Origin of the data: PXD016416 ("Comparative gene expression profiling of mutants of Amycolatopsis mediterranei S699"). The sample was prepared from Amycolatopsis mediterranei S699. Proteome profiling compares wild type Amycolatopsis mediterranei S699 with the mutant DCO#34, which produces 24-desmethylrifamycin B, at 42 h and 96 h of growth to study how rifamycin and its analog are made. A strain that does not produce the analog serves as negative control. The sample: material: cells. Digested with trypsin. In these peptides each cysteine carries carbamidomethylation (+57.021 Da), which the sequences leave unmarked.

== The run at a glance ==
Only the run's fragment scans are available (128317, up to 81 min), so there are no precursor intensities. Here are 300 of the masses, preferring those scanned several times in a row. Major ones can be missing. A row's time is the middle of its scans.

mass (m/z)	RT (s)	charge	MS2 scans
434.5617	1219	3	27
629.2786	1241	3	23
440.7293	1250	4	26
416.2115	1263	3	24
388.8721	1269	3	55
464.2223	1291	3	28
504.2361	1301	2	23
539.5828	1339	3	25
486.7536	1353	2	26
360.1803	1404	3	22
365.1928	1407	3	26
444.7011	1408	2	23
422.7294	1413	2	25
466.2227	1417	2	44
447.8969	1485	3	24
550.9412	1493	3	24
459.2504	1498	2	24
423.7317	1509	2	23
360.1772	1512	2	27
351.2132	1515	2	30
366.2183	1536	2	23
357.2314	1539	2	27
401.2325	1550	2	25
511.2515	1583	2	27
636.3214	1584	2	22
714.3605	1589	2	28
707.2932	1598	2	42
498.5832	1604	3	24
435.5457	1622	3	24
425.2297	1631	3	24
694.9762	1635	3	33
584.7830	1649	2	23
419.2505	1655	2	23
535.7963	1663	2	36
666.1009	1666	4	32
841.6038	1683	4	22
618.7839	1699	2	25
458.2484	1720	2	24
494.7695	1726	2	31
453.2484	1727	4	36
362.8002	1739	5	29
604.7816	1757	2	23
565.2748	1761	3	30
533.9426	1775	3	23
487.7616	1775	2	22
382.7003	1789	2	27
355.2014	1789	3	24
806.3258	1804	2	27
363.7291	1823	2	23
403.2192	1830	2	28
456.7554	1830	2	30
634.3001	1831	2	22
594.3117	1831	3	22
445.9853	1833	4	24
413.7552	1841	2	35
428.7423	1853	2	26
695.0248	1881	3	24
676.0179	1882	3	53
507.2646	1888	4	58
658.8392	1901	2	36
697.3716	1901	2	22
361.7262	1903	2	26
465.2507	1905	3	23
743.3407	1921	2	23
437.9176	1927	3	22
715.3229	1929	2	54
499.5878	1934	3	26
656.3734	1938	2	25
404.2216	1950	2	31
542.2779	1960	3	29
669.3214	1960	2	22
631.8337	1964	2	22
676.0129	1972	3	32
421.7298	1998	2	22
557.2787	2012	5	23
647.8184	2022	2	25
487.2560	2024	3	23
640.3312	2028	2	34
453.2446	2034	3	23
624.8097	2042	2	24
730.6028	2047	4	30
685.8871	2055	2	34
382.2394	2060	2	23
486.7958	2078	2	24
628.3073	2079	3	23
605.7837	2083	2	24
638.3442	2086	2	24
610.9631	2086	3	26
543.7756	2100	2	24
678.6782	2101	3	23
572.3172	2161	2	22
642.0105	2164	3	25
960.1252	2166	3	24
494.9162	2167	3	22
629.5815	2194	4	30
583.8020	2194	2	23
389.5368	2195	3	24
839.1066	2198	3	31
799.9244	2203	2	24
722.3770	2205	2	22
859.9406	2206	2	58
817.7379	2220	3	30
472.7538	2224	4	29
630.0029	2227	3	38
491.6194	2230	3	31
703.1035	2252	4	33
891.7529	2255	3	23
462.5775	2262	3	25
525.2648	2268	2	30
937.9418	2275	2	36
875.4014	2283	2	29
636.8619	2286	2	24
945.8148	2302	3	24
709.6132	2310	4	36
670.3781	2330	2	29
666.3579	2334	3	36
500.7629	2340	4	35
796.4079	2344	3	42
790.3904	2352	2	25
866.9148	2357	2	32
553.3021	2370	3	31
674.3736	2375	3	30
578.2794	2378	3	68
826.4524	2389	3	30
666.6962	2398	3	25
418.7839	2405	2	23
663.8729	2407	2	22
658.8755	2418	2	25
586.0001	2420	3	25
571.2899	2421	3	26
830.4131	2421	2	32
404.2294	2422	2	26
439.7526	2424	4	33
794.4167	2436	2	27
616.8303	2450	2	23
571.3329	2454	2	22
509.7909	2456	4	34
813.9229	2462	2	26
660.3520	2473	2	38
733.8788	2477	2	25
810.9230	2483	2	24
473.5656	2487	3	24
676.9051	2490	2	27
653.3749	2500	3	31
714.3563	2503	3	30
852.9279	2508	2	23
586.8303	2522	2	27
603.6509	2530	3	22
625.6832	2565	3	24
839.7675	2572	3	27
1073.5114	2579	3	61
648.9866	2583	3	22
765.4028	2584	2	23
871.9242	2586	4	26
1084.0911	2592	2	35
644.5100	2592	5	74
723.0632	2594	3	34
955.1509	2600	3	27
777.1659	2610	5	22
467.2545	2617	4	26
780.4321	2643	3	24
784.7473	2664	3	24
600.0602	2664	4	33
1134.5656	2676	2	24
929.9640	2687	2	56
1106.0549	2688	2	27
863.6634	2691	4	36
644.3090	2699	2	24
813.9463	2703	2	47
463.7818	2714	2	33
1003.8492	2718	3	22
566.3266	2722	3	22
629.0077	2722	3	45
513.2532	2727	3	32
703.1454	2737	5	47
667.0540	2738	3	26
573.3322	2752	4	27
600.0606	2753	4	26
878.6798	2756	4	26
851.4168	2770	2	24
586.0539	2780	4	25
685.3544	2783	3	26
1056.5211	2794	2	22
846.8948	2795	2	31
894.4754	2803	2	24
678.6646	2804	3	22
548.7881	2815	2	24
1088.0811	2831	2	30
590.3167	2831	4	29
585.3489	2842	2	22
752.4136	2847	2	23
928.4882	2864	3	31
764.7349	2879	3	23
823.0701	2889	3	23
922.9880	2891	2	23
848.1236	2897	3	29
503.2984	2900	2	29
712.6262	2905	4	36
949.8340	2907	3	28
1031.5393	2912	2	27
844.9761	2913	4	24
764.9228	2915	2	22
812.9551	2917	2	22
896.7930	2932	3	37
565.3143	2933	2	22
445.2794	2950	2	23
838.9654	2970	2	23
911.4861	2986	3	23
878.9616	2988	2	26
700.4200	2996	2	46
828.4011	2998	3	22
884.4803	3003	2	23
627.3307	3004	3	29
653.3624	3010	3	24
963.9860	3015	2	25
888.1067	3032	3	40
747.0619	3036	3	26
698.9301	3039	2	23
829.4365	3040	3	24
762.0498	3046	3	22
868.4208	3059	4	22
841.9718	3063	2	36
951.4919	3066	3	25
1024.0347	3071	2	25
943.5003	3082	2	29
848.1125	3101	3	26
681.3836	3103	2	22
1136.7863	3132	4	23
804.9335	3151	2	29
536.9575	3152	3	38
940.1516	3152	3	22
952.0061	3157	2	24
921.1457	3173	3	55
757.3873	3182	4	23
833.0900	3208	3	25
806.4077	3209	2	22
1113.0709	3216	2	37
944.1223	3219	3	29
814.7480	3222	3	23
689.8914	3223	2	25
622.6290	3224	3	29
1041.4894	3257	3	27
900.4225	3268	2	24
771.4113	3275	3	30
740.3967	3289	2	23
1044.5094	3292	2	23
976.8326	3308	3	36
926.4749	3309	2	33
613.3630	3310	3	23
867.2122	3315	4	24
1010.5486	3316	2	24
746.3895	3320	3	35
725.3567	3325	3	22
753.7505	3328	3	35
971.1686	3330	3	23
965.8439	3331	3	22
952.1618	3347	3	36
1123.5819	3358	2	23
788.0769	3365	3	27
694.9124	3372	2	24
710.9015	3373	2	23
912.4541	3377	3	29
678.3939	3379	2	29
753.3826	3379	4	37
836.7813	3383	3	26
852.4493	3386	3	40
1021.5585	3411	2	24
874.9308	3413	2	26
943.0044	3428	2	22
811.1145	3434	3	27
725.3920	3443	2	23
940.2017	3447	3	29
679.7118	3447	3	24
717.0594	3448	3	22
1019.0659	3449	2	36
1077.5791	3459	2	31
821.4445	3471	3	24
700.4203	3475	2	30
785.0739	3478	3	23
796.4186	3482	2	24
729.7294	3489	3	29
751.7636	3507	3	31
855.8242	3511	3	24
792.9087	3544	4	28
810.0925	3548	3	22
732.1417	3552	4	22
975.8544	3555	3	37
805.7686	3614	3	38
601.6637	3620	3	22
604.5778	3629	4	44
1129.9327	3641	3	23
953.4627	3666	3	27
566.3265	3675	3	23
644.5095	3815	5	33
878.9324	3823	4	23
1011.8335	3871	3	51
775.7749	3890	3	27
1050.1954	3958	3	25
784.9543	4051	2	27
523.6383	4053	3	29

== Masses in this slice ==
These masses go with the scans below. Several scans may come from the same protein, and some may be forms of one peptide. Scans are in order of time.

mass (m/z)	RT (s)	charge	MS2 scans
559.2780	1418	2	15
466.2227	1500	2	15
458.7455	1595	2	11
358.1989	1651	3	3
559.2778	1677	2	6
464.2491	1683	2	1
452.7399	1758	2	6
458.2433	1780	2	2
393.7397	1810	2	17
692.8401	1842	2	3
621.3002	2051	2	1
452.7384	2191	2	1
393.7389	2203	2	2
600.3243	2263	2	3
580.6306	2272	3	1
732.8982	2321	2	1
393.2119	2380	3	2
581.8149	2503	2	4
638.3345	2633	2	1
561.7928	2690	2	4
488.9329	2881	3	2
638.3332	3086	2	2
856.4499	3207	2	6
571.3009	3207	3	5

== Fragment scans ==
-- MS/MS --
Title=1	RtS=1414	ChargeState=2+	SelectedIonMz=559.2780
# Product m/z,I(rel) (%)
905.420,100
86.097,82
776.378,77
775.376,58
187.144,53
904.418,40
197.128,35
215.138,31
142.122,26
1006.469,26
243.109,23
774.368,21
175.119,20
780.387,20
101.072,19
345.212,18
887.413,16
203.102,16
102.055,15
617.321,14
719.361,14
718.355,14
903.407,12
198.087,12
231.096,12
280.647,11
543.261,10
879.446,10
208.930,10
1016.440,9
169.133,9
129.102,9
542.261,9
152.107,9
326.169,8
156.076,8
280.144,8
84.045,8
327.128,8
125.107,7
Best candidate: LTEGGTPGTER
ID confidence: fairly confident
From: 2,3,4,5-tetrahydropyridine-2,6-dicarboxylate N-succinyltransferase (dapD, A0A9R0NS25)
Assigned peaks: 86.10: immonium L/I, 187.14: a2, 197.13: b2-18, 215.14: b2, 774.37: y8, 175.12: y1, 102.06: immonium E, 903.41: y9, 542.26: y5-17, 326.17: b3-18, 280.14: y5^2, 84.05: immonium E-18

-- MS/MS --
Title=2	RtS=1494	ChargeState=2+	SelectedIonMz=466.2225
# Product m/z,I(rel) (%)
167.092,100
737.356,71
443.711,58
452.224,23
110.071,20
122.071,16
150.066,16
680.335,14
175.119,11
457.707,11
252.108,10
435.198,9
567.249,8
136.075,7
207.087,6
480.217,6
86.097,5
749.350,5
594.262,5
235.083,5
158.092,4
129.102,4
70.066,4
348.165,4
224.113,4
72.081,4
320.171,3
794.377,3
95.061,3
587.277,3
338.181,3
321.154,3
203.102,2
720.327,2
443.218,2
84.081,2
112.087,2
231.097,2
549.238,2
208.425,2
Best candidate: not identified

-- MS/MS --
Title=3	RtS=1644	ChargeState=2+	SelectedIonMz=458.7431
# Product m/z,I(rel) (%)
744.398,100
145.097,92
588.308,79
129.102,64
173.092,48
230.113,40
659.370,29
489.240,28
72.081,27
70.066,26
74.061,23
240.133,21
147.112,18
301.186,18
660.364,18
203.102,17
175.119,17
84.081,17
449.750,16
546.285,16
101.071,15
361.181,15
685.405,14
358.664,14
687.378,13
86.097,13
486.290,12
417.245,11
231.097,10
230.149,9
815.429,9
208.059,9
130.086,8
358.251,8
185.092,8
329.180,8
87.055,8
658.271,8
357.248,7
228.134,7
Best candidate: TAGVVQGER
ID confidence: fairly confident
From: ArsR family transcriptional regulator (RAM_33905, A0A9R0UBV7)
Assigned peaks: 744.40: y7, 145.10: a2, 588.31: y5, 173.09: b2, 230.11: b3, 489.24: y4, 72.08: immonium V, 74.06: a1, 301.19: a4, 175.12: y1, 101.07: immonium Q, 361.18: y3, 687.38: y6, 815.43: y8, 329.18: b4, 228.13: internal-VQ

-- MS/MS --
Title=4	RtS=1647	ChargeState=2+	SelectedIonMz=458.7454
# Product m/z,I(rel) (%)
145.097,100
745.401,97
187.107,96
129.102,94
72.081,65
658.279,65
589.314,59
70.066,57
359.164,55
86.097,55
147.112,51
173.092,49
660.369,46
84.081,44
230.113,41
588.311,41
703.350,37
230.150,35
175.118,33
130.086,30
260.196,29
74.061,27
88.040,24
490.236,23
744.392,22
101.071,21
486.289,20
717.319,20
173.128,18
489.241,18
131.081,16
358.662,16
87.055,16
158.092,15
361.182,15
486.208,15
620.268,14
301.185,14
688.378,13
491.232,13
Same precursor as scan 3 and at about the same time. Recurring here: that scan's b2, b3, y1, y3, y4, y5 and y7.
Best candidate: TAGVVQGER
ID confidence: confident
From: ArsR family transcriptional regulator (RAM_33905, A0A9R0UBV7)
Assigned peaks: 145.10: a2, 72.08: immonium V, 173.09: b2, 230.11: b3, 588.31: y5, 175.12: y1, 74.06: a1, 744.39: y7, 101.07: immonium Q, 489.24: y4, 158.09: y1-17, 361.18: y3

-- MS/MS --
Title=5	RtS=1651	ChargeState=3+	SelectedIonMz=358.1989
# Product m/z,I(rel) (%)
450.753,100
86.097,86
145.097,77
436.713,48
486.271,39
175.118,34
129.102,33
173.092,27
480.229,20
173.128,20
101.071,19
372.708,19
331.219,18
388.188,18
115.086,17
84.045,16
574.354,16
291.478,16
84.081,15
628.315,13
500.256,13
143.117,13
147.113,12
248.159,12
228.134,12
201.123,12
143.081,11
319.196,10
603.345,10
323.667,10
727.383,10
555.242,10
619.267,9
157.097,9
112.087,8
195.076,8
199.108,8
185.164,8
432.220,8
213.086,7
Best candidate: TAGVVQGERR
ID confidence: confident
From: ArsR family transcriptional regulator (RAM_33905, A0A9R0UBV7)
Assigned peaks: 450.75: y8^2, 145.10: a2, 486.27: y9^2, 175.12: y1, 129.10: internal-GV-28, 173.09: b2, 101.07: immonium Q, 372.71: y6^2, 331.22: y2, 84.05: immonium E-18, 628.32: y5-17, 500.26: y4-17, 228.13: internal-VQ, 727.38: y6-17, 157.10: internal-GV, 112.09: immonium R-17

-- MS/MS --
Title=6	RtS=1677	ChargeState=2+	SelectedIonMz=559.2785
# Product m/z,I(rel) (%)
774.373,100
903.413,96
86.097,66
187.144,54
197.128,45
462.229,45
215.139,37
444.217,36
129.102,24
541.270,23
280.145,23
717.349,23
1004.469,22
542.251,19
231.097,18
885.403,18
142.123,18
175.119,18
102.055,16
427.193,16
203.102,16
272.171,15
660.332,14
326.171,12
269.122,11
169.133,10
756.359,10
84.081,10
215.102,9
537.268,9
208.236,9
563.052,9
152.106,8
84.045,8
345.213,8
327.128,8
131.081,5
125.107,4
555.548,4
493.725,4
Same precursor as scan 1, but 4 min later. Recurring here: that scan's b2, y1, y5^2, y8 and y9.
Best candidate: LTEGGTPGTER
ID confidence: confident
From: 2,3,4,5-tetrahydropyridine-2,6-dicarboxylate N-succinyltransferase (dapD, A0A9R0NS25)
Assigned peaks: 774.37: y8, 903.41: y9, 86.10: immonium L/I, 187.14: a2, 197.13: b2-18, 462.23: y4, 215.14: b2, 444.22: y4-18, 541.27: b6-18, 280.15: y5^2, 717.35: y7, 1004.47: y10, 542.25: y5-17, 231.10: internal-TE, 885.40: y9-18, 175.12: y1, 102.06: immonium E, 203.10: internal-TE-28, 660.33: y6, 326.17: b3-18, 756.36: y8-18, 84.05: immonium E-18, 493.73: y10-18^2

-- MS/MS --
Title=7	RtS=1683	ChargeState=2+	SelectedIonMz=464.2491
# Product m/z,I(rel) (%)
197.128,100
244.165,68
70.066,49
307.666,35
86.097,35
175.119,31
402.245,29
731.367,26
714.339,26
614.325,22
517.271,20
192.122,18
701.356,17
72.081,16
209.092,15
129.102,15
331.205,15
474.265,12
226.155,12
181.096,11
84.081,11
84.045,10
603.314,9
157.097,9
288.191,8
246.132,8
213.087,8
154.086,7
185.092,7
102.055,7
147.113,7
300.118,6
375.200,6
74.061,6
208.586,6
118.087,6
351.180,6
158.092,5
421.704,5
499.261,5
Best candidate: VPGAAIEDR
ID confidence: doubtful
From: Type I polyketide synthase (RAM_22825, A0A9R0NYU3), if the peptide is right
Assigned peaks: 197.13: b2, 70.07: immonium P, 86.10: immonium L/I, 175.12: y1, 731.37: y7, 714.34: y7-17, 72.08: immonium V, 226.16: a3, 84.05: immonium E-18, 603.31: y5, 102.06: immonium E, 158.09: y1-17
Likely co-fragmented peptide: EPSPDAGVR (2+), giving 402.25: y4, 517.27: y5, 614.33: y6, 701.36: y7

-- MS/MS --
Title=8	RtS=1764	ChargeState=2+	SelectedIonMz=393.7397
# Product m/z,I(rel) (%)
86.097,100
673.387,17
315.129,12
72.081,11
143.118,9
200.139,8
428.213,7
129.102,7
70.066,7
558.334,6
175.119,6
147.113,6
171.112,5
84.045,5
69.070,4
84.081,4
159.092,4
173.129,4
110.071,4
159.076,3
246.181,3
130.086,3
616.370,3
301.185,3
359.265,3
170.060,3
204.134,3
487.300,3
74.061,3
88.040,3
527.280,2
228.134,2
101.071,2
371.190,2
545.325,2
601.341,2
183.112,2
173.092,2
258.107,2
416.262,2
Best candidate: QLADLVK
ID confidence: doubtful
Alternatives: QIADLVK (doubtful)
From: Protein NO VEIN C-terminal domain-containing protein (RAM_29730, A0A9R0P1A9), if the peptide is right
Assigned peaks, taking the likeliest candidate: 86.10: immonium L/I, 72.08: immonium V, 428.21: b4, 129.10: y1-18, 147.11: y1, 84.05: immonium Q-17, 84.08: immonium K-17, 246.18: y2, 130.09: y1-17, 359.27: y3, 88.04: immonium D, 101.07: a1, 545.33: y5

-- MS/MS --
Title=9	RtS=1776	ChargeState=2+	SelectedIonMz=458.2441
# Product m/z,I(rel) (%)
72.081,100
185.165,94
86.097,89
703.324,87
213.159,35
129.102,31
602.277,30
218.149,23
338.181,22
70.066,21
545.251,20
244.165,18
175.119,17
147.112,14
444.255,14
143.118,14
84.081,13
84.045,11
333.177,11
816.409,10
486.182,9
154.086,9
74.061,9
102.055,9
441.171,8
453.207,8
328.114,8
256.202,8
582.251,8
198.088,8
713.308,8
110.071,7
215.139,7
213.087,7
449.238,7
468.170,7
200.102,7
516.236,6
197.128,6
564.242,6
Best candidate: VLTGPDDAK
ID confidence: confident
From: DUF1737 domain-containing protein (RAM_41360, A0A9R0UD94)
Assigned peaks: 72.08: immonium V, 185.17: a2, 86.10: immonium L/I, 703.32: y7, 213.16: b2, 129.10: y1-18, 602.28: y6, 218.15: y2, 70.07: immonium P, 545.25: y5, 147.11: y1, 84.08: immonium K-17, 333.18: y3, 816.41: y8, 74.06: immonium T, 328.11: internal-PDD, 215.14: internal-LT, 213.09: internal-PD, 449.24: p-18^2, 197.13: internal-LT-18

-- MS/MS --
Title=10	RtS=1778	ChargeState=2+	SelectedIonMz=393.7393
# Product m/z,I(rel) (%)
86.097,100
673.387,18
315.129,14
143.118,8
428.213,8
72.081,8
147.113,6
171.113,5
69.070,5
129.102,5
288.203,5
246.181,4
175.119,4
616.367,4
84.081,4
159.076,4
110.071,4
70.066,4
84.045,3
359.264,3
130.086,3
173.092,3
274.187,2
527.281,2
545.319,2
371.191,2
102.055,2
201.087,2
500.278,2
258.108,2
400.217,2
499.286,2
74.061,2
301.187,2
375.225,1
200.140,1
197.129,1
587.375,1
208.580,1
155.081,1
Best candidate: QLADLVK
ID confidence: doubtful
Alternatives: QIADLVK (doubtful); LGQLIDK (doubtful)
From: Protein NO VEIN C-terminal domain-containing protein (RAM_29730, A0A9R0P1A9), if the peptide is right
Assigned peaks, taking the likeliest candidate: 86.10: immonium L/I, 428.21: b4, 72.08: immonium V, 147.11: y1, 129.10: y1-18, 246.18: y2, 84.08: immonium K-17, 84.05: immonium Q-17, 359.26: y3, 130.09: y1-17, 400.22: a4

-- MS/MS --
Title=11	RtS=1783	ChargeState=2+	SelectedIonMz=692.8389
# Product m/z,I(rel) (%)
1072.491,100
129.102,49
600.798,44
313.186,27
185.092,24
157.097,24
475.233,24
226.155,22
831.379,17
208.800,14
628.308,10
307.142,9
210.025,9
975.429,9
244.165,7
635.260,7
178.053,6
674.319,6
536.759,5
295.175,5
Best candidate: SPKPGSPVCPACK
ID confidence: confident
From: DUF3039 domain-containing protein (RAM_13095, A0A9R0U7U6)
Assigned peaks: 1072.49: y10, 129.10: y1-18, 600.80: y11^2, 313.19: b3, 185.09: b2, 157.10: a2, 475.23: y4, 226.16: internal-PK, 831.38: y7, 307.14: y2, 975.43: y9, 635.26: y5, 536.76: y10^2, 295.18: b3-18

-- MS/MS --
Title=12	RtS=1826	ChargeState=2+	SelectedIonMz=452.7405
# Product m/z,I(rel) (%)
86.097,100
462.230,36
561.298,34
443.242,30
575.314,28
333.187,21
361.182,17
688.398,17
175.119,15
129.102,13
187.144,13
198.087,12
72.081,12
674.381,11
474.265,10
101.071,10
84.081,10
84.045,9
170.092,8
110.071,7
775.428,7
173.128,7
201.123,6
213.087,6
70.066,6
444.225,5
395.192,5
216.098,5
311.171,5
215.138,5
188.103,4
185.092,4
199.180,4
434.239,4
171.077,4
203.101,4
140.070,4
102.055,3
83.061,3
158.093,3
Best candidate: ETISLGER
ID confidence: confident
From: 2,3,4,5-tetrahydropyridine-2,6-dicarboxylate N-succinyltransferase (dapD, A0A9R0NS25)
Assigned peaks: 86.10: immonium L/I, 561.30: y5, 361.18: y3, 175.12: y1, 187.14: internal-TI-28, 674.38: y6, 474.27: y4, 84.05: immonium E-18, 775.43: y7, 173.13: internal-IS-28, 201.12: internal-IS, 213.09: b2-18, 444.23: p-17^2, 215.14: internal-TI, 203.10: a2, 102.06: a1, 158.09: y1-17
Likely co-fragmented peptide: QSLLESAR (2+), giving 216.10: b2, 333.19: y3, 462.23: y4, 575.31: y5, 688.40: y6

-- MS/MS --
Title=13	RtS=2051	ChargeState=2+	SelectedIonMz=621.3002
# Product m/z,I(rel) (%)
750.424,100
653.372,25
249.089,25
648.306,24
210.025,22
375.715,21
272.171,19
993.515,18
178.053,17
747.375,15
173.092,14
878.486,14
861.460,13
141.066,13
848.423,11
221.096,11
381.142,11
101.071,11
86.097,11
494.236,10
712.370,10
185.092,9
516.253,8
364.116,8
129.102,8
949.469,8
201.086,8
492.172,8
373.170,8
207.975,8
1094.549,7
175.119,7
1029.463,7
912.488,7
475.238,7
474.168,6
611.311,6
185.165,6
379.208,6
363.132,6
Best candidate: M[Oxidation]TDQPPNGLPR
ID confidence: confident
From: DUF1737 domain-containing protein (RAM_41360, A0A9R0UD94)
Assigned peaks: 750.42: y7, 653.37: y6, 249.09: b2, 375.72: y7^2, 272.17: y2, 993.52: y9, 878.49: y8, 861.46: y8-17, 221.10: a2, 101.07: immonium Q, 86.10: immonium L/I, 185.09: b2-64, 364.12: b3, 492.17: b4, 1094.55: y10, 175.12: y1, 474.17: b4-18

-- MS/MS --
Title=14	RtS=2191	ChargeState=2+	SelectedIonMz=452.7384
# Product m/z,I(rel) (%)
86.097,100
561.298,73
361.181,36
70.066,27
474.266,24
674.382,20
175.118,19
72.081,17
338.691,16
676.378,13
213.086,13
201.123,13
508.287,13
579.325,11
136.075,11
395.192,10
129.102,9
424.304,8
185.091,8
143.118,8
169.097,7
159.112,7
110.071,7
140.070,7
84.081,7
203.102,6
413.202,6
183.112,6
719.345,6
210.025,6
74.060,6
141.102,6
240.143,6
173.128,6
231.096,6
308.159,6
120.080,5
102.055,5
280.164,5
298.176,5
The same precursor as scan 12, but 6 min later. Shared peaks include scan 12's y1, y3, y4, y5 and y6.
Best candidate: ETISLGER
ID confidence: fairly confident
From: 2,3,4,5-tetrahydropyridine-2,6-dicarboxylate N-succinyltransferase (dapD, A0A9R0NS25)
Assigned peaks: 86.10: immonium L/I, 561.30: y5, 361.18: y3, 474.27: y4, 674.38: y6, 175.12: y1, 213.09: b2-18, 201.12: internal-IS, 203.10: a2, 413.20: b4-18, 183.11: internal-IS-18, 74.06: immonium T, 173.13: internal-IS-28, 231.10: b2, 102.06: a1

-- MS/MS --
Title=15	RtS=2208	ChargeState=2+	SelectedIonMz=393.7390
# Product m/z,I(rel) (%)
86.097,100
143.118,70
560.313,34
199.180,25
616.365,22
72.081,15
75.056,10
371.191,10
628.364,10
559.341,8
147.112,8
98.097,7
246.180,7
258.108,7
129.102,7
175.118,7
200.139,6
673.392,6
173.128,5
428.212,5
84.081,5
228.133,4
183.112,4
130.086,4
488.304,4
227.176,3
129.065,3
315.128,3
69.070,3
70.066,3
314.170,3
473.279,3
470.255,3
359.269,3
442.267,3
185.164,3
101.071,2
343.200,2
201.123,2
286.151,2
Best candidate: LGQLIDK
ID confidence: doubtful
Alternatives: QLADLVK (doubtful); QIADLVK (doubtful)
From: Uncharacterized protein (RAM_00165, A0A9R0NQ29), if the peptide is right
Assigned peaks, taking the likeliest candidate: 86.10: immonium L/I, 143.12: a2, 199.18: internal-LI-28, 616.37: y5, 147.11: y1, 129.10: y1-18, 673.39: y6, 84.08: immonium K-17, 130.09: y1-17, 488.30: y4, 227.18: internal-LI, 101.07: immonium Q

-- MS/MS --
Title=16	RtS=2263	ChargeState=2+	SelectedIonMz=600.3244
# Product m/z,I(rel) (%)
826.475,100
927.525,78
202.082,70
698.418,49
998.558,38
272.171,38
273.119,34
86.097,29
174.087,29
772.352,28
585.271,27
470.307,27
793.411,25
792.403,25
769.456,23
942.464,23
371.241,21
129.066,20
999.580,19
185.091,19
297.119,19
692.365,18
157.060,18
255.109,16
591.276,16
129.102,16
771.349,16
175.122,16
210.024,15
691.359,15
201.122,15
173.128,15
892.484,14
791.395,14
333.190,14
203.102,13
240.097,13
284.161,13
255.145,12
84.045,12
Best candidate: NSATGAVEVVPR
ID confidence: confident
From: 2,3,4,5-tetrahydropyridine-2,6-dicarboxylate N-succinyltransferase (dapD, A0A9R0NS25)
Assigned peaks: 826.48: y8, 927.53: y9, 202.08: b2, 698.42: y6, 998.56: y10, 272.17: y2, 273.12: b3, 174.09: a2, 470.31: y4, 769.46: y7, 371.24: y3, 129.07: internal-GA, 255.11: b3-18, 255.15: y2-17, 84.05: immonium E-18

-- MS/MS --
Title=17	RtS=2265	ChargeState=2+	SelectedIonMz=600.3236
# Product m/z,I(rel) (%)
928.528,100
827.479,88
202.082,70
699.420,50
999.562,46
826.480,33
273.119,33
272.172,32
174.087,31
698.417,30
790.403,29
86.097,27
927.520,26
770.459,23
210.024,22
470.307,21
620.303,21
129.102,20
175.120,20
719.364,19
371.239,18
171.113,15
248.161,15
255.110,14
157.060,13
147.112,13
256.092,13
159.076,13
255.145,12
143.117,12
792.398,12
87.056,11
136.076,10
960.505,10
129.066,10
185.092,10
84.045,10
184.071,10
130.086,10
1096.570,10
The same precursor as scan 16 and at about the same time. Shared peaks include that scan's b2, b3, y2, y3, y4, y6, y8 and y9.
Best candidate: NSATGAVEVVPR
ID confidence: confident
From: 2,3,4,5-tetrahydropyridine-2,6-dicarboxylate N-succinyltransferase (dapD, A0A9R0NS25)
Assigned peaks: 202.08: b2, 826.48: y8, 273.12: b3, 272.17: y2, 174.09: a2, 698.42: y6, 927.52: y9, 470.31: y4, 175.12: y1, 371.24: y3, 255.11: b3-18, 256.09: b3-17, 255.15: y2-17, 87.06: a1, 84.05: immonium E-18, 184.07: b2-18

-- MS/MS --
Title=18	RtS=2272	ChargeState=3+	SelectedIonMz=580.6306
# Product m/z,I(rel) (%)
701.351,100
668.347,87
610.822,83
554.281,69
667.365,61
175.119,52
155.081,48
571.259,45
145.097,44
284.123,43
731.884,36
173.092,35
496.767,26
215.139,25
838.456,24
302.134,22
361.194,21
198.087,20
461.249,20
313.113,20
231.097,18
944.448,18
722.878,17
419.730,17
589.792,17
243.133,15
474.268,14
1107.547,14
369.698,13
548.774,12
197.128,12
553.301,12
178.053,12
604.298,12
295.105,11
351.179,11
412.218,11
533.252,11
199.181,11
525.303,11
Best candidate: no confident match

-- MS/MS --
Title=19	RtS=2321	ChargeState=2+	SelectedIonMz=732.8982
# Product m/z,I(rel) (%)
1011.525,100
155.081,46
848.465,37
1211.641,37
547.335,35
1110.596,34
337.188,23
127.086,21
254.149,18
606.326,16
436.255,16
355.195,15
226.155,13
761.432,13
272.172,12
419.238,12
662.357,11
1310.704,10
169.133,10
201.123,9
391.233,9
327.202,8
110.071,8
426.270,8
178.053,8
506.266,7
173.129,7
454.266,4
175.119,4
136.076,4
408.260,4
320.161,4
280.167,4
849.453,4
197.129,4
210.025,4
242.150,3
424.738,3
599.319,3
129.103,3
Best candidate: GPVTVYSVDKFPR
ID confidence: confident
From: 2,3,4,5-tetrahydropyridine-2,6-dicarboxylate N-succinyltransferase (dapD, A0A9R0NS25)
Assigned peaks: 1011.53: y8, 155.08: b2, 848.47: y7, 1211.64: y10, 547.34: y4, 1110.60: y9, 337.19: b4-18, 127.09: a2, 254.15: b3, 606.33: y10^2, 436.26: b5-18, 355.20: b4, 226.16: a3, 761.43: y6, 272.17: y2, 419.24: y3, 662.36: y5, 1310.70: y11, 169.13: internal-PV-28, 201.12: internal-VT, 327.20: a4, 426.27: a5, 506.27: y8^2, 173.13: internal-VT-28, 454.27: b5, 175.12: y1, 136.08: immonium Y, 197.13: internal-PV, 424.74: y7^2, 599.32: b6-18

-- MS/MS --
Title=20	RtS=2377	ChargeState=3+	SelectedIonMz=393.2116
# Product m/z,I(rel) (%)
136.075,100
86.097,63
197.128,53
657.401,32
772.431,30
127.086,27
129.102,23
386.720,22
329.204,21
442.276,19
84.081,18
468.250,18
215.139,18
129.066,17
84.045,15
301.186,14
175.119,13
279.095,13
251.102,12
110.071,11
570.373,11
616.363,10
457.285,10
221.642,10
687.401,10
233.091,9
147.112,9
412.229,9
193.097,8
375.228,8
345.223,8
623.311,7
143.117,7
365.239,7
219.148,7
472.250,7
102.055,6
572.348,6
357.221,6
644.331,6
Best candidate: EIYDSLRPGK
ID confidence: confident
From: DUF3039 domain-containing protein (RAM_13095, A0A9R0U7U6)
Assigned peaks: 136.08: immonium Y, 86.10: immonium L/I, 657.40: y6, 772.43: y7, 129.10: y1-18, 386.72: y7^2, 329.20: y6^2, 84.08: immonium K-17, 468.25: y8^2, 215.14: a2, 84.05: immonium E-18, 301.19: y3, 279.10: internal-YD, 251.10: internal-YD-28, 570.37: y5, 457.29: y4, 147.11: y1, 472.25: internal-DSLR, 102.06: a1, 357.22: internal-SLR

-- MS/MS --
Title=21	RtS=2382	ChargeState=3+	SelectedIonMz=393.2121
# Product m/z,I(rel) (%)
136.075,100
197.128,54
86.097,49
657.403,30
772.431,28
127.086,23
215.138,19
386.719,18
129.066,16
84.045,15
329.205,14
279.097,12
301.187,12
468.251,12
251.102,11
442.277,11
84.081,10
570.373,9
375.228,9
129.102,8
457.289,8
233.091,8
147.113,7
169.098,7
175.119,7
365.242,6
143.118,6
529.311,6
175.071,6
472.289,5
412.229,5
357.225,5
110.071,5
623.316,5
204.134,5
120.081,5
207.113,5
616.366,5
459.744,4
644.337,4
Same precursor as scan 20 and at about the same time. The peaks in common include scan 20's y3, y4, y5, y6, y6^2, y7, y7^2 and y8^2.
Best candidate: EIYDSLRPGK
ID confidence: confident
From: DUF3039 domain-containing protein (RAM_13095, A0A9R0U7U6)
Assigned peaks: 136.08: immonium Y, 86.10: immonium L/I, 657.40: y6, 772.43: y7, 215.14: a2, 386.72: y7^2, 84.05: immonium E-18, 329.21: y6^2, 279.10: internal-YD, 301.19: y3, 468.25: y8^2, 251.10: internal-YD-28, 84.08: immonium K-17, 570.37: y5, 129.10: y1-18, 457.29: y4, 147.11: y1, 357.23: internal-SLR, 204.13: y2

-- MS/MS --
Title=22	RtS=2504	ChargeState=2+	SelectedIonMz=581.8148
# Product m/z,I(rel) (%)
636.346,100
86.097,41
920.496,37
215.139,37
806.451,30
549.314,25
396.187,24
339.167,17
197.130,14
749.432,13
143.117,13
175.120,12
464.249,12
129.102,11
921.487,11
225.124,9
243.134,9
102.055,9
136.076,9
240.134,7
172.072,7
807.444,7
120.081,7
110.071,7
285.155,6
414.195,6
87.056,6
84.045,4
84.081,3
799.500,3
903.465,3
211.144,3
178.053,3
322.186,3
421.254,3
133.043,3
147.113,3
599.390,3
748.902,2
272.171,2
Best candidate: ELNGISGAVFR
ID confidence: confident
From: 2,3,4,5-tetrahydropyridine-2,6-dicarboxylate N-succinyltransferase (dapD, A0A9R0NS25)
Assigned peaks: 636.35: y6, 86.10: immonium L/I, 920.50: y9, 215.14: a2, 806.45: y8, 549.31: y5, 396.19: b4-18, 339.17: b3-18, 749.43: y7, 175.12: y1, 225.12: b2-18, 243.13: b2, 102.06: a1, 172.07: internal-NG, 120.08: immonium F, 285.16: internal-LNG, 414.20: b4, 87.06: immonium N, 84.05: immonium E-18, 903.47: y9-17, 322.19: y2, 421.25: y3

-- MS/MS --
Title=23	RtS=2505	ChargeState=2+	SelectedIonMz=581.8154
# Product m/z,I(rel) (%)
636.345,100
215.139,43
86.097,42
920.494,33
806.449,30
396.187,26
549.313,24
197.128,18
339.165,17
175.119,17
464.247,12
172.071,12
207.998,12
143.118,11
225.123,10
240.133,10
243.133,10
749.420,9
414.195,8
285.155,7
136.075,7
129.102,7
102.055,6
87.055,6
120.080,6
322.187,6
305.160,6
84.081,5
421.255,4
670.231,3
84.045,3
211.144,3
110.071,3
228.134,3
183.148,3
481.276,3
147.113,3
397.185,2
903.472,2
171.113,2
The same precursor as scan 22 and at about the same time. Shared peaks include that scan's b4, y1, y2, y3, y5, y6, y8 and y9.
Best candidate: ELNGISGAVFR
ID confidence: confident
From: 2,3,4,5-tetrahydropyridine-2,6-dicarboxylate N-succinyltransferase (dapD, A0A9R0NS25)
Assigned peaks: 636.35: y6, 215.14: a2, 86.10: immonium L/I, 920.49: y9, 806.45: y8, 396.19: b4-18, 549.31: y5, 339.17: b3-18, 175.12: y1, 172.07: internal-NG, 143.12: internal-GI-28, 225.12: b2-18, 243.13: b2, 414.20: b4, 285.16: internal-LNG, 102.06: a1, 87.06: immonium N, 120.08: immonium F, 322.19: y2, 305.16: y2-17, 421.26: y3, 84.05: immonium E-18, 228.13: internal-LN, 903.47: y9-17, 171.11: internal-GI

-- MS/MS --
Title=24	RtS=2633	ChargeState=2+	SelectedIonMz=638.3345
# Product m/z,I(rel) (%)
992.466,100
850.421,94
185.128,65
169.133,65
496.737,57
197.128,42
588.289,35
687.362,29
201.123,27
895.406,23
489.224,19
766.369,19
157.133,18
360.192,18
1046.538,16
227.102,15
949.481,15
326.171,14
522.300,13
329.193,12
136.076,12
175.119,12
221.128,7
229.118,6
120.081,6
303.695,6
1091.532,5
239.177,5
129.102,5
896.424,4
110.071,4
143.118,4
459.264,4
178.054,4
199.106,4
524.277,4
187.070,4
Best candidate: LAVPEEDLSFR
ID confidence: confident
From: Cytochrome P450 (RAM_17430, A0A9R0NWK2)
Assigned peaks: 992.47: y8, 185.13: b2, 169.13: internal-VP-28, 496.74: y8^2, 197.13: internal-VP, 201.12: internal-LS, 895.41: y7, 766.37: y6, 157.13: a2, 227.10: internal-PE, 522.30: y4, 175.12: y1, 120.08: immonium F, 1091.53: y9, 199.11: internal-PE-28
Likely co-fragmented peptide: DLPVYVVCPGR (2+), giving 229.12: b2, 326.17: b3, 329.19: y3, 489.22: y4, 588.29: y5, 687.36: y6, 850.42: y7, 1046.54: y9

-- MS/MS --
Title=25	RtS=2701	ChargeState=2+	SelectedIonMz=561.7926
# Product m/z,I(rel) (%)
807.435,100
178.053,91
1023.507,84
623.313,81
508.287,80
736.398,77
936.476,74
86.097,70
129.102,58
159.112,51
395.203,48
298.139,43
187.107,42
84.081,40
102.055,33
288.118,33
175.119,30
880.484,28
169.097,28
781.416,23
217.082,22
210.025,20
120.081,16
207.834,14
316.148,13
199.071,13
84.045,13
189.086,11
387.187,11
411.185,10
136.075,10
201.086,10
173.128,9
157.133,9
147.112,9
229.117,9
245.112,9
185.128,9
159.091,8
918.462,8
Best candidate: VSEALDLGYR
ID confidence: confident
From: DUF1737 domain-containing protein (RAM_41360, A0A9R0UD94)
Assigned peaks: 807.44: y7, 1023.51: y9, 623.31: y5, 508.29: y4, 736.40: y6, 936.48: y8, 86.10: immonium L/I, 159.11: a2, 395.20: y3, 298.14: b3-18, 187.11: b2, 102.06: immonium E, 288.12: internal-SEA, 175.12: y1, 169.10: b2-18, 217.08: internal-SE, 316.15: b3, 199.07: internal-SE-18, 84.05: immonium E-18, 189.09: internal-SE-28, 387.19: b4, 136.08: immonium Y, 201.09: internal-EA, 157.13: internal-AL-28, 229.12: internal-LD, 185.13: internal-AL, 918.46: y8-18

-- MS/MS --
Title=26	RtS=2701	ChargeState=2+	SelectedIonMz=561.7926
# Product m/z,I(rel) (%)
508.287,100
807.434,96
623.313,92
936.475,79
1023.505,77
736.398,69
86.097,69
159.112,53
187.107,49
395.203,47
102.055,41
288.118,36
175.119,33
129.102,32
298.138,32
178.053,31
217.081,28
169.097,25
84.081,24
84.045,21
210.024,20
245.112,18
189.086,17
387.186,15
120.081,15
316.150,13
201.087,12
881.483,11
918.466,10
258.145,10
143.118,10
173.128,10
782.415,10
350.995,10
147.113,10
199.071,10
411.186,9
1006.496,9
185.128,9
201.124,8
Same precursor as scan 25 and at about the same time. Shared peaks include scan 25's y1, y3, y4, y5, y6, y7, y8 and y9.
Best candidate: VSEALDLGYR
ID confidence: confident
From: DUF1737 domain-containing protein (RAM_41360, A0A9R0UD94)
Assigned peaks: 508.29: y4, 807.43: y7, 623.31: y5, 936.48: y8, 1023.51: y9, 736.40: y6, 86.10: immonium L/I, 159.11: a2, 187.11: b2, 395.20: y3, 102.06: immonium E, 288.12: internal-SEA, 175.12: y1, 298.14: b3-18, 217.08: internal-SE, 169.10: b2-18, 84.05: immonium E-18, 189.09: internal-SE-28, 387.19: b4, 316.15: b3, 201.09: internal-EA, 918.47: y8-18, 199.07: internal-SE-18, 185.13: internal-AL

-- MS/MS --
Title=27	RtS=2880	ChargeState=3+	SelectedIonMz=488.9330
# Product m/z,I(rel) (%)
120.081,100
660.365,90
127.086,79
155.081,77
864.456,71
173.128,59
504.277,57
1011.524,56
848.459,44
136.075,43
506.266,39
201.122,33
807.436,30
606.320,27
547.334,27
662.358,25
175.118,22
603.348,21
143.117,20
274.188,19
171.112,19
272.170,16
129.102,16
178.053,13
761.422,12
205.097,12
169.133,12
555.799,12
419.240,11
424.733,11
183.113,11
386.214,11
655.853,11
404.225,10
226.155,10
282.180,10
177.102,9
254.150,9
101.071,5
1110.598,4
The same neutral mass as scan 19, at another charge, but 9 min later. Recurring here: scan 19's y5, y6, y7, y7^2, y8, y8^2, y9 and y10^2.
Best candidate: GPVTVYSVDKFPR
ID confidence: confident
From: 2,3,4,5-tetrahydropyridine-2,6-dicarboxylate N-succinyltransferase (dapD, A0A9R0NS25)
Assigned peaks: 120.08: immonium F, 127.09: a2, 155.08: b2, 173.13: internal-VT-28, 1011.52: y8, 848.46: y7, 136.08: immonium Y, 506.27: y8^2, 201.12: internal-VT, 606.32: y10^2, 547.33: y4, 662.36: y5, 175.12: y1, 272.17: y2, 761.42: y6, 555.80: y9^2, 419.24: y3, 424.73: y7^2, 183.11: internal-VT-18, 655.85: y11^2, 226.16: a3, 254.15: b3, 1110.60: y9

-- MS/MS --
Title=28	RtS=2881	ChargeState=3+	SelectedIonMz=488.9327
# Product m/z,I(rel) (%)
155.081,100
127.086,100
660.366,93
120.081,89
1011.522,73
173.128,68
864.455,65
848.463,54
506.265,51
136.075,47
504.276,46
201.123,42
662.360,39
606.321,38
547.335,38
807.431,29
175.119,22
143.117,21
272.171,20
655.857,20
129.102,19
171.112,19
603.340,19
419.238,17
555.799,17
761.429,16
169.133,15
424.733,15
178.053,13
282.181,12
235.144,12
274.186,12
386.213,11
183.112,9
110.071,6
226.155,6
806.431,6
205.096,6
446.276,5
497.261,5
Same precursor as scan 27 and at about the same time. Recurring here: that scan's y6, y7, y7^2, y8, y8^2, y9^2, y10^2 and y11^2.
Best candidate: GPVTVYSVDKFPR
ID confidence: confident
From: 2,3,4,5-tetrahydropyridine-2,6-dicarboxylate N-succinyltransferase (dapD, A0A9R0NS25)
Assigned peaks: 155.08: b2, 127.09: a2, 120.08: immonium F, 1011.52: y8, 173.13: internal-VT-28, 848.46: y7, 506.27: y8^2, 136.08: immonium Y, 201.12: internal-VT, 662.36: y5, 606.32: y10^2, 547.34: y4, 175.12: y1, 272.17: y2, 655.86: y11^2, 419.24: y3, 555.80: y9^2, 761.43: y6, 424.73: y7^2, 183.11: internal-VT-18, 226.16: a3, 497.26: y8-18^2

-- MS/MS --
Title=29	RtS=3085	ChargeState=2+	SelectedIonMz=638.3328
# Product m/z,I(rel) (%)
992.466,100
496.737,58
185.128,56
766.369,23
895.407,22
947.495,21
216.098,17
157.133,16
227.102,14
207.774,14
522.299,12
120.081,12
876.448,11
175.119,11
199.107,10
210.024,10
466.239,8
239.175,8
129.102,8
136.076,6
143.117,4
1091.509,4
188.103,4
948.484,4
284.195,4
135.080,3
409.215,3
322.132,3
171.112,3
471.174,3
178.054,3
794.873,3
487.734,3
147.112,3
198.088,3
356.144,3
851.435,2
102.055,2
Same precursor as scan 24, but 8 min later. Recurring here: that scan's b2, y1, y4, y6, y7, y8, y8^2 and y9.
Best candidate: LAVPEEDLSFR
ID confidence: confident
From: Cytochrome P450 (RAM_17430, A0A9R0NWK2)
Assigned peaks: 992.47: y8, 496.74: y8^2, 185.13: b2, 766.37: y6, 895.41: y7, 157.13: a2, 227.10: internal-PE, 522.30: y4, 120.08: immonium F, 175.12: y1, 199.11: internal-PE-28, 143.12: internal-AV-28, 1091.51: y9, 284.20: b3, 409.22: y3, 171.11: internal-AV, 487.73: y8-18^2, 356.14: internal-PEE, 102.06: immonium E

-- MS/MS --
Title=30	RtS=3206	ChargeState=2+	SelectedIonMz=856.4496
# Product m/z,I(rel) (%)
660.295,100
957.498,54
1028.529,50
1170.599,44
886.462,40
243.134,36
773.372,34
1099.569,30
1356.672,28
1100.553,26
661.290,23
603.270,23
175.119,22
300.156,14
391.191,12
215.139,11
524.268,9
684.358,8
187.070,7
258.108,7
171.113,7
Best candidate: ELLGEAAAALLGPDTDR
ID confidence: confident
From: 2,3,4,5-tetrahydropyridine-2,6-dicarboxylate N-succinyltransferase (dapD, A0A9R0NS25)
Assigned peaks: 660.30: y6, 957.50: y9, 1028.53: y10, 1170.60: y12, 886.46: y8, 243.13: b2, 773.37: y7, 1099.57: y11, 1356.67: y14, 603.27: y5, 175.12: y1, 300.16: internal-LGE, 391.19: y3, 215.14: a2, 524.27: b5-18, 684.36: b7, 187.07: internal-GE, 258.11: internal-GEA, 171.11: internal-LG

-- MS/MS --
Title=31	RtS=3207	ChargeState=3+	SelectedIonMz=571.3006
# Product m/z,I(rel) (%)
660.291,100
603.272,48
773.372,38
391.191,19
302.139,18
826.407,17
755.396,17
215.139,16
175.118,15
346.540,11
Same neutral mass as scan 30, in a different charge state and at about the same time. The peaks in common include scan 30's y1, y3, y5, y6 and y7.
Best candidate: ELLGEAAAALLGPDTDR
ID confidence: fairly confident
From: 2,3,4,5-tetrahydropyridine-2,6-dicarboxylate N-succinyltransferase (dapD, A0A9R0NS25)
Assigned peaks: 660.29: y6, 603.27: y5, 773.37: y7, 391.19: y3, 302.14: y5^2, 755.40: b8, 215.14: a2, 175.12: y1

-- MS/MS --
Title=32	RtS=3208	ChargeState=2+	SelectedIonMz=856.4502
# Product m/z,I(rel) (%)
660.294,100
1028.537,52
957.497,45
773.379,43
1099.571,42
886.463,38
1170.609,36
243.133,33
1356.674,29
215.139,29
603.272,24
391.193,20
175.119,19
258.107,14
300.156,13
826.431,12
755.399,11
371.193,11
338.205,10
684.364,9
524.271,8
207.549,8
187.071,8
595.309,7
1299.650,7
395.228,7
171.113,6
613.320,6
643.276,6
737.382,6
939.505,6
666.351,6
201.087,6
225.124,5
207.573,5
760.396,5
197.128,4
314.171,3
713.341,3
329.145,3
Same precursor as scan 30 and at about the same time. Shared peaks include that scan's y6, y7, y8, y9, y10, y11, y12 and y14.
Best candidate: ELLGEAAAALLGPDTDR
ID confidence: confident
From: 2,3,4,5-tetrahydropyridine-2,6-dicarboxylate N-succinyltransferase (dapD, A0A9R0NS25)
Assigned peaks: 660.29: y6, 1028.54: y10, 957.50: y9, 773.38: y7, 1099.57: y11, 886.46: y8, 1170.61: y12, 243.13: b2, 1356.67: y14, 215.14: a2, 603.27: y5, 391.19: y3, 175.12: y1, 258.11: internal-GEA, 300.16: internal-LGE, 826.43: b9, 755.40: b8, 371.19: internal-LGEA, 338.21: b3-18, 524.27: b5-18, 187.07: internal-GE, 595.31: b6-18, 1299.65: y13, 395.23: b4-18, 171.11: internal-LG, 613.32: b6, 737.38: b8-18, 939.51: b10, 666.35: b7-18, 201.09: internal-EA, 225.12: b2-18, 329.15: internal-GEAA

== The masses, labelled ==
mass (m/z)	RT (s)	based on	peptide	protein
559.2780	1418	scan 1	LTEGGTPGTER	dapD
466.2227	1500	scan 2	unknown	-
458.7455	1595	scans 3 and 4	TAGVVQGER	ArsR family transcriptional regulator (A0A9R0UBV7)
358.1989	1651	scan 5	TAGVVQGERR	ArsR family transcriptional regulator (A0A9R0UBV7)
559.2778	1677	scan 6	LTEGGTPGTER	dapD
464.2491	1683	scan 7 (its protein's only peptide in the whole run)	VPGAAIEDR (only a guess)	Type I polyketide synthase (A0A9R0NYU3), if the peptide is right (rests on one peptide)
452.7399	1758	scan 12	ETISLGER	dapD
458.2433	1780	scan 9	VLTGPDDAK	DUF1737 domain-containing protein (A0A9R0UD94)
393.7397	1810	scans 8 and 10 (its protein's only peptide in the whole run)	QLADLVK (only a guess)	Protein NO VEIN C-terminal domain-containing protein (A0A9R0P1A9), if the peptide is right (rests on one peptide)
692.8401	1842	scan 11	SPKPGSPVCPACK	DUF3039 domain-containing protein (A0A9R0U7U6)
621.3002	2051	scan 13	M[Oxidation]TDQPPNGLPR	DUF1737 domain-containing protein (A0A9R0UD94)
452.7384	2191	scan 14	ETISLGER	dapD
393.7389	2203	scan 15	LGQLIDK (only a guess)	Uncharacterized protein (A0A9R0NQ29), if the peptide is right
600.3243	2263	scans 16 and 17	NSATGAVEVVPR	dapD
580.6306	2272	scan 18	unknown	-
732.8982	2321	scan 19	GPVTVYSVDKFPR	dapD
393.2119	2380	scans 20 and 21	EIYDSLRPGK	DUF3039 domain-containing protein (A0A9R0U7U6)
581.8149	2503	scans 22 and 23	ELNGISGAVFR	dapD
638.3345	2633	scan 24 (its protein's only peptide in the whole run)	LAVPEEDLSFR	Cytochrome P450 (A0A9R0NWK2) (rests on one peptide)
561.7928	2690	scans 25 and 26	VSEALDLGYR	DUF1737 domain-containing protein (A0A9R0UD94)
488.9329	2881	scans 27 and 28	GPVTVYSVDKFPR	dapD
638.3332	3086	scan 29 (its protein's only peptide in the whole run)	LAVPEEDLSFR	Cytochrome P450 (A0A9R0NWK2) (rests on one peptide)
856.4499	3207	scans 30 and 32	ELLGEAAAALLGPDTDR	dapD
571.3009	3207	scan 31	ELLGEAAAALLGPDTDR	dapD

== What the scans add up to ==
- Scans 1, 6, 12, 14, 16, 17, 19, 22, 23, 27, 28, 30, 31 and 32: 6 peptides of 2,3,4,5-tetrahydropyridine-2,6-dicarboxylate N-succinyltransferase (dapD, A0A9R0NS25). These scans cover residues 37-47, 55-71, 148-160, 240-247, 289-299 and 301-312 of its 327 residues.
- Scans 3, 4 and 5: 2 peptides of ArsR family transcriptional regulator (RAM_33905, A0A9R0UBV7). These scans cover residues 84-93 of its 121 residues.
- Scans 9, 13, 25 and 26: 3 peptides of DUF1737 domain-containing protein (RAM_41360, A0A9R0UD94). These scans cover residues 1-11, 14-22 and 27-36 of its 63 residues.
- Scans 11, 20 and 21: 2 peptides of DUF3039 domain-containing protein (RAM_13095, A0A9R0U7U6). These scans cover residues 61-83 of its 83 residues.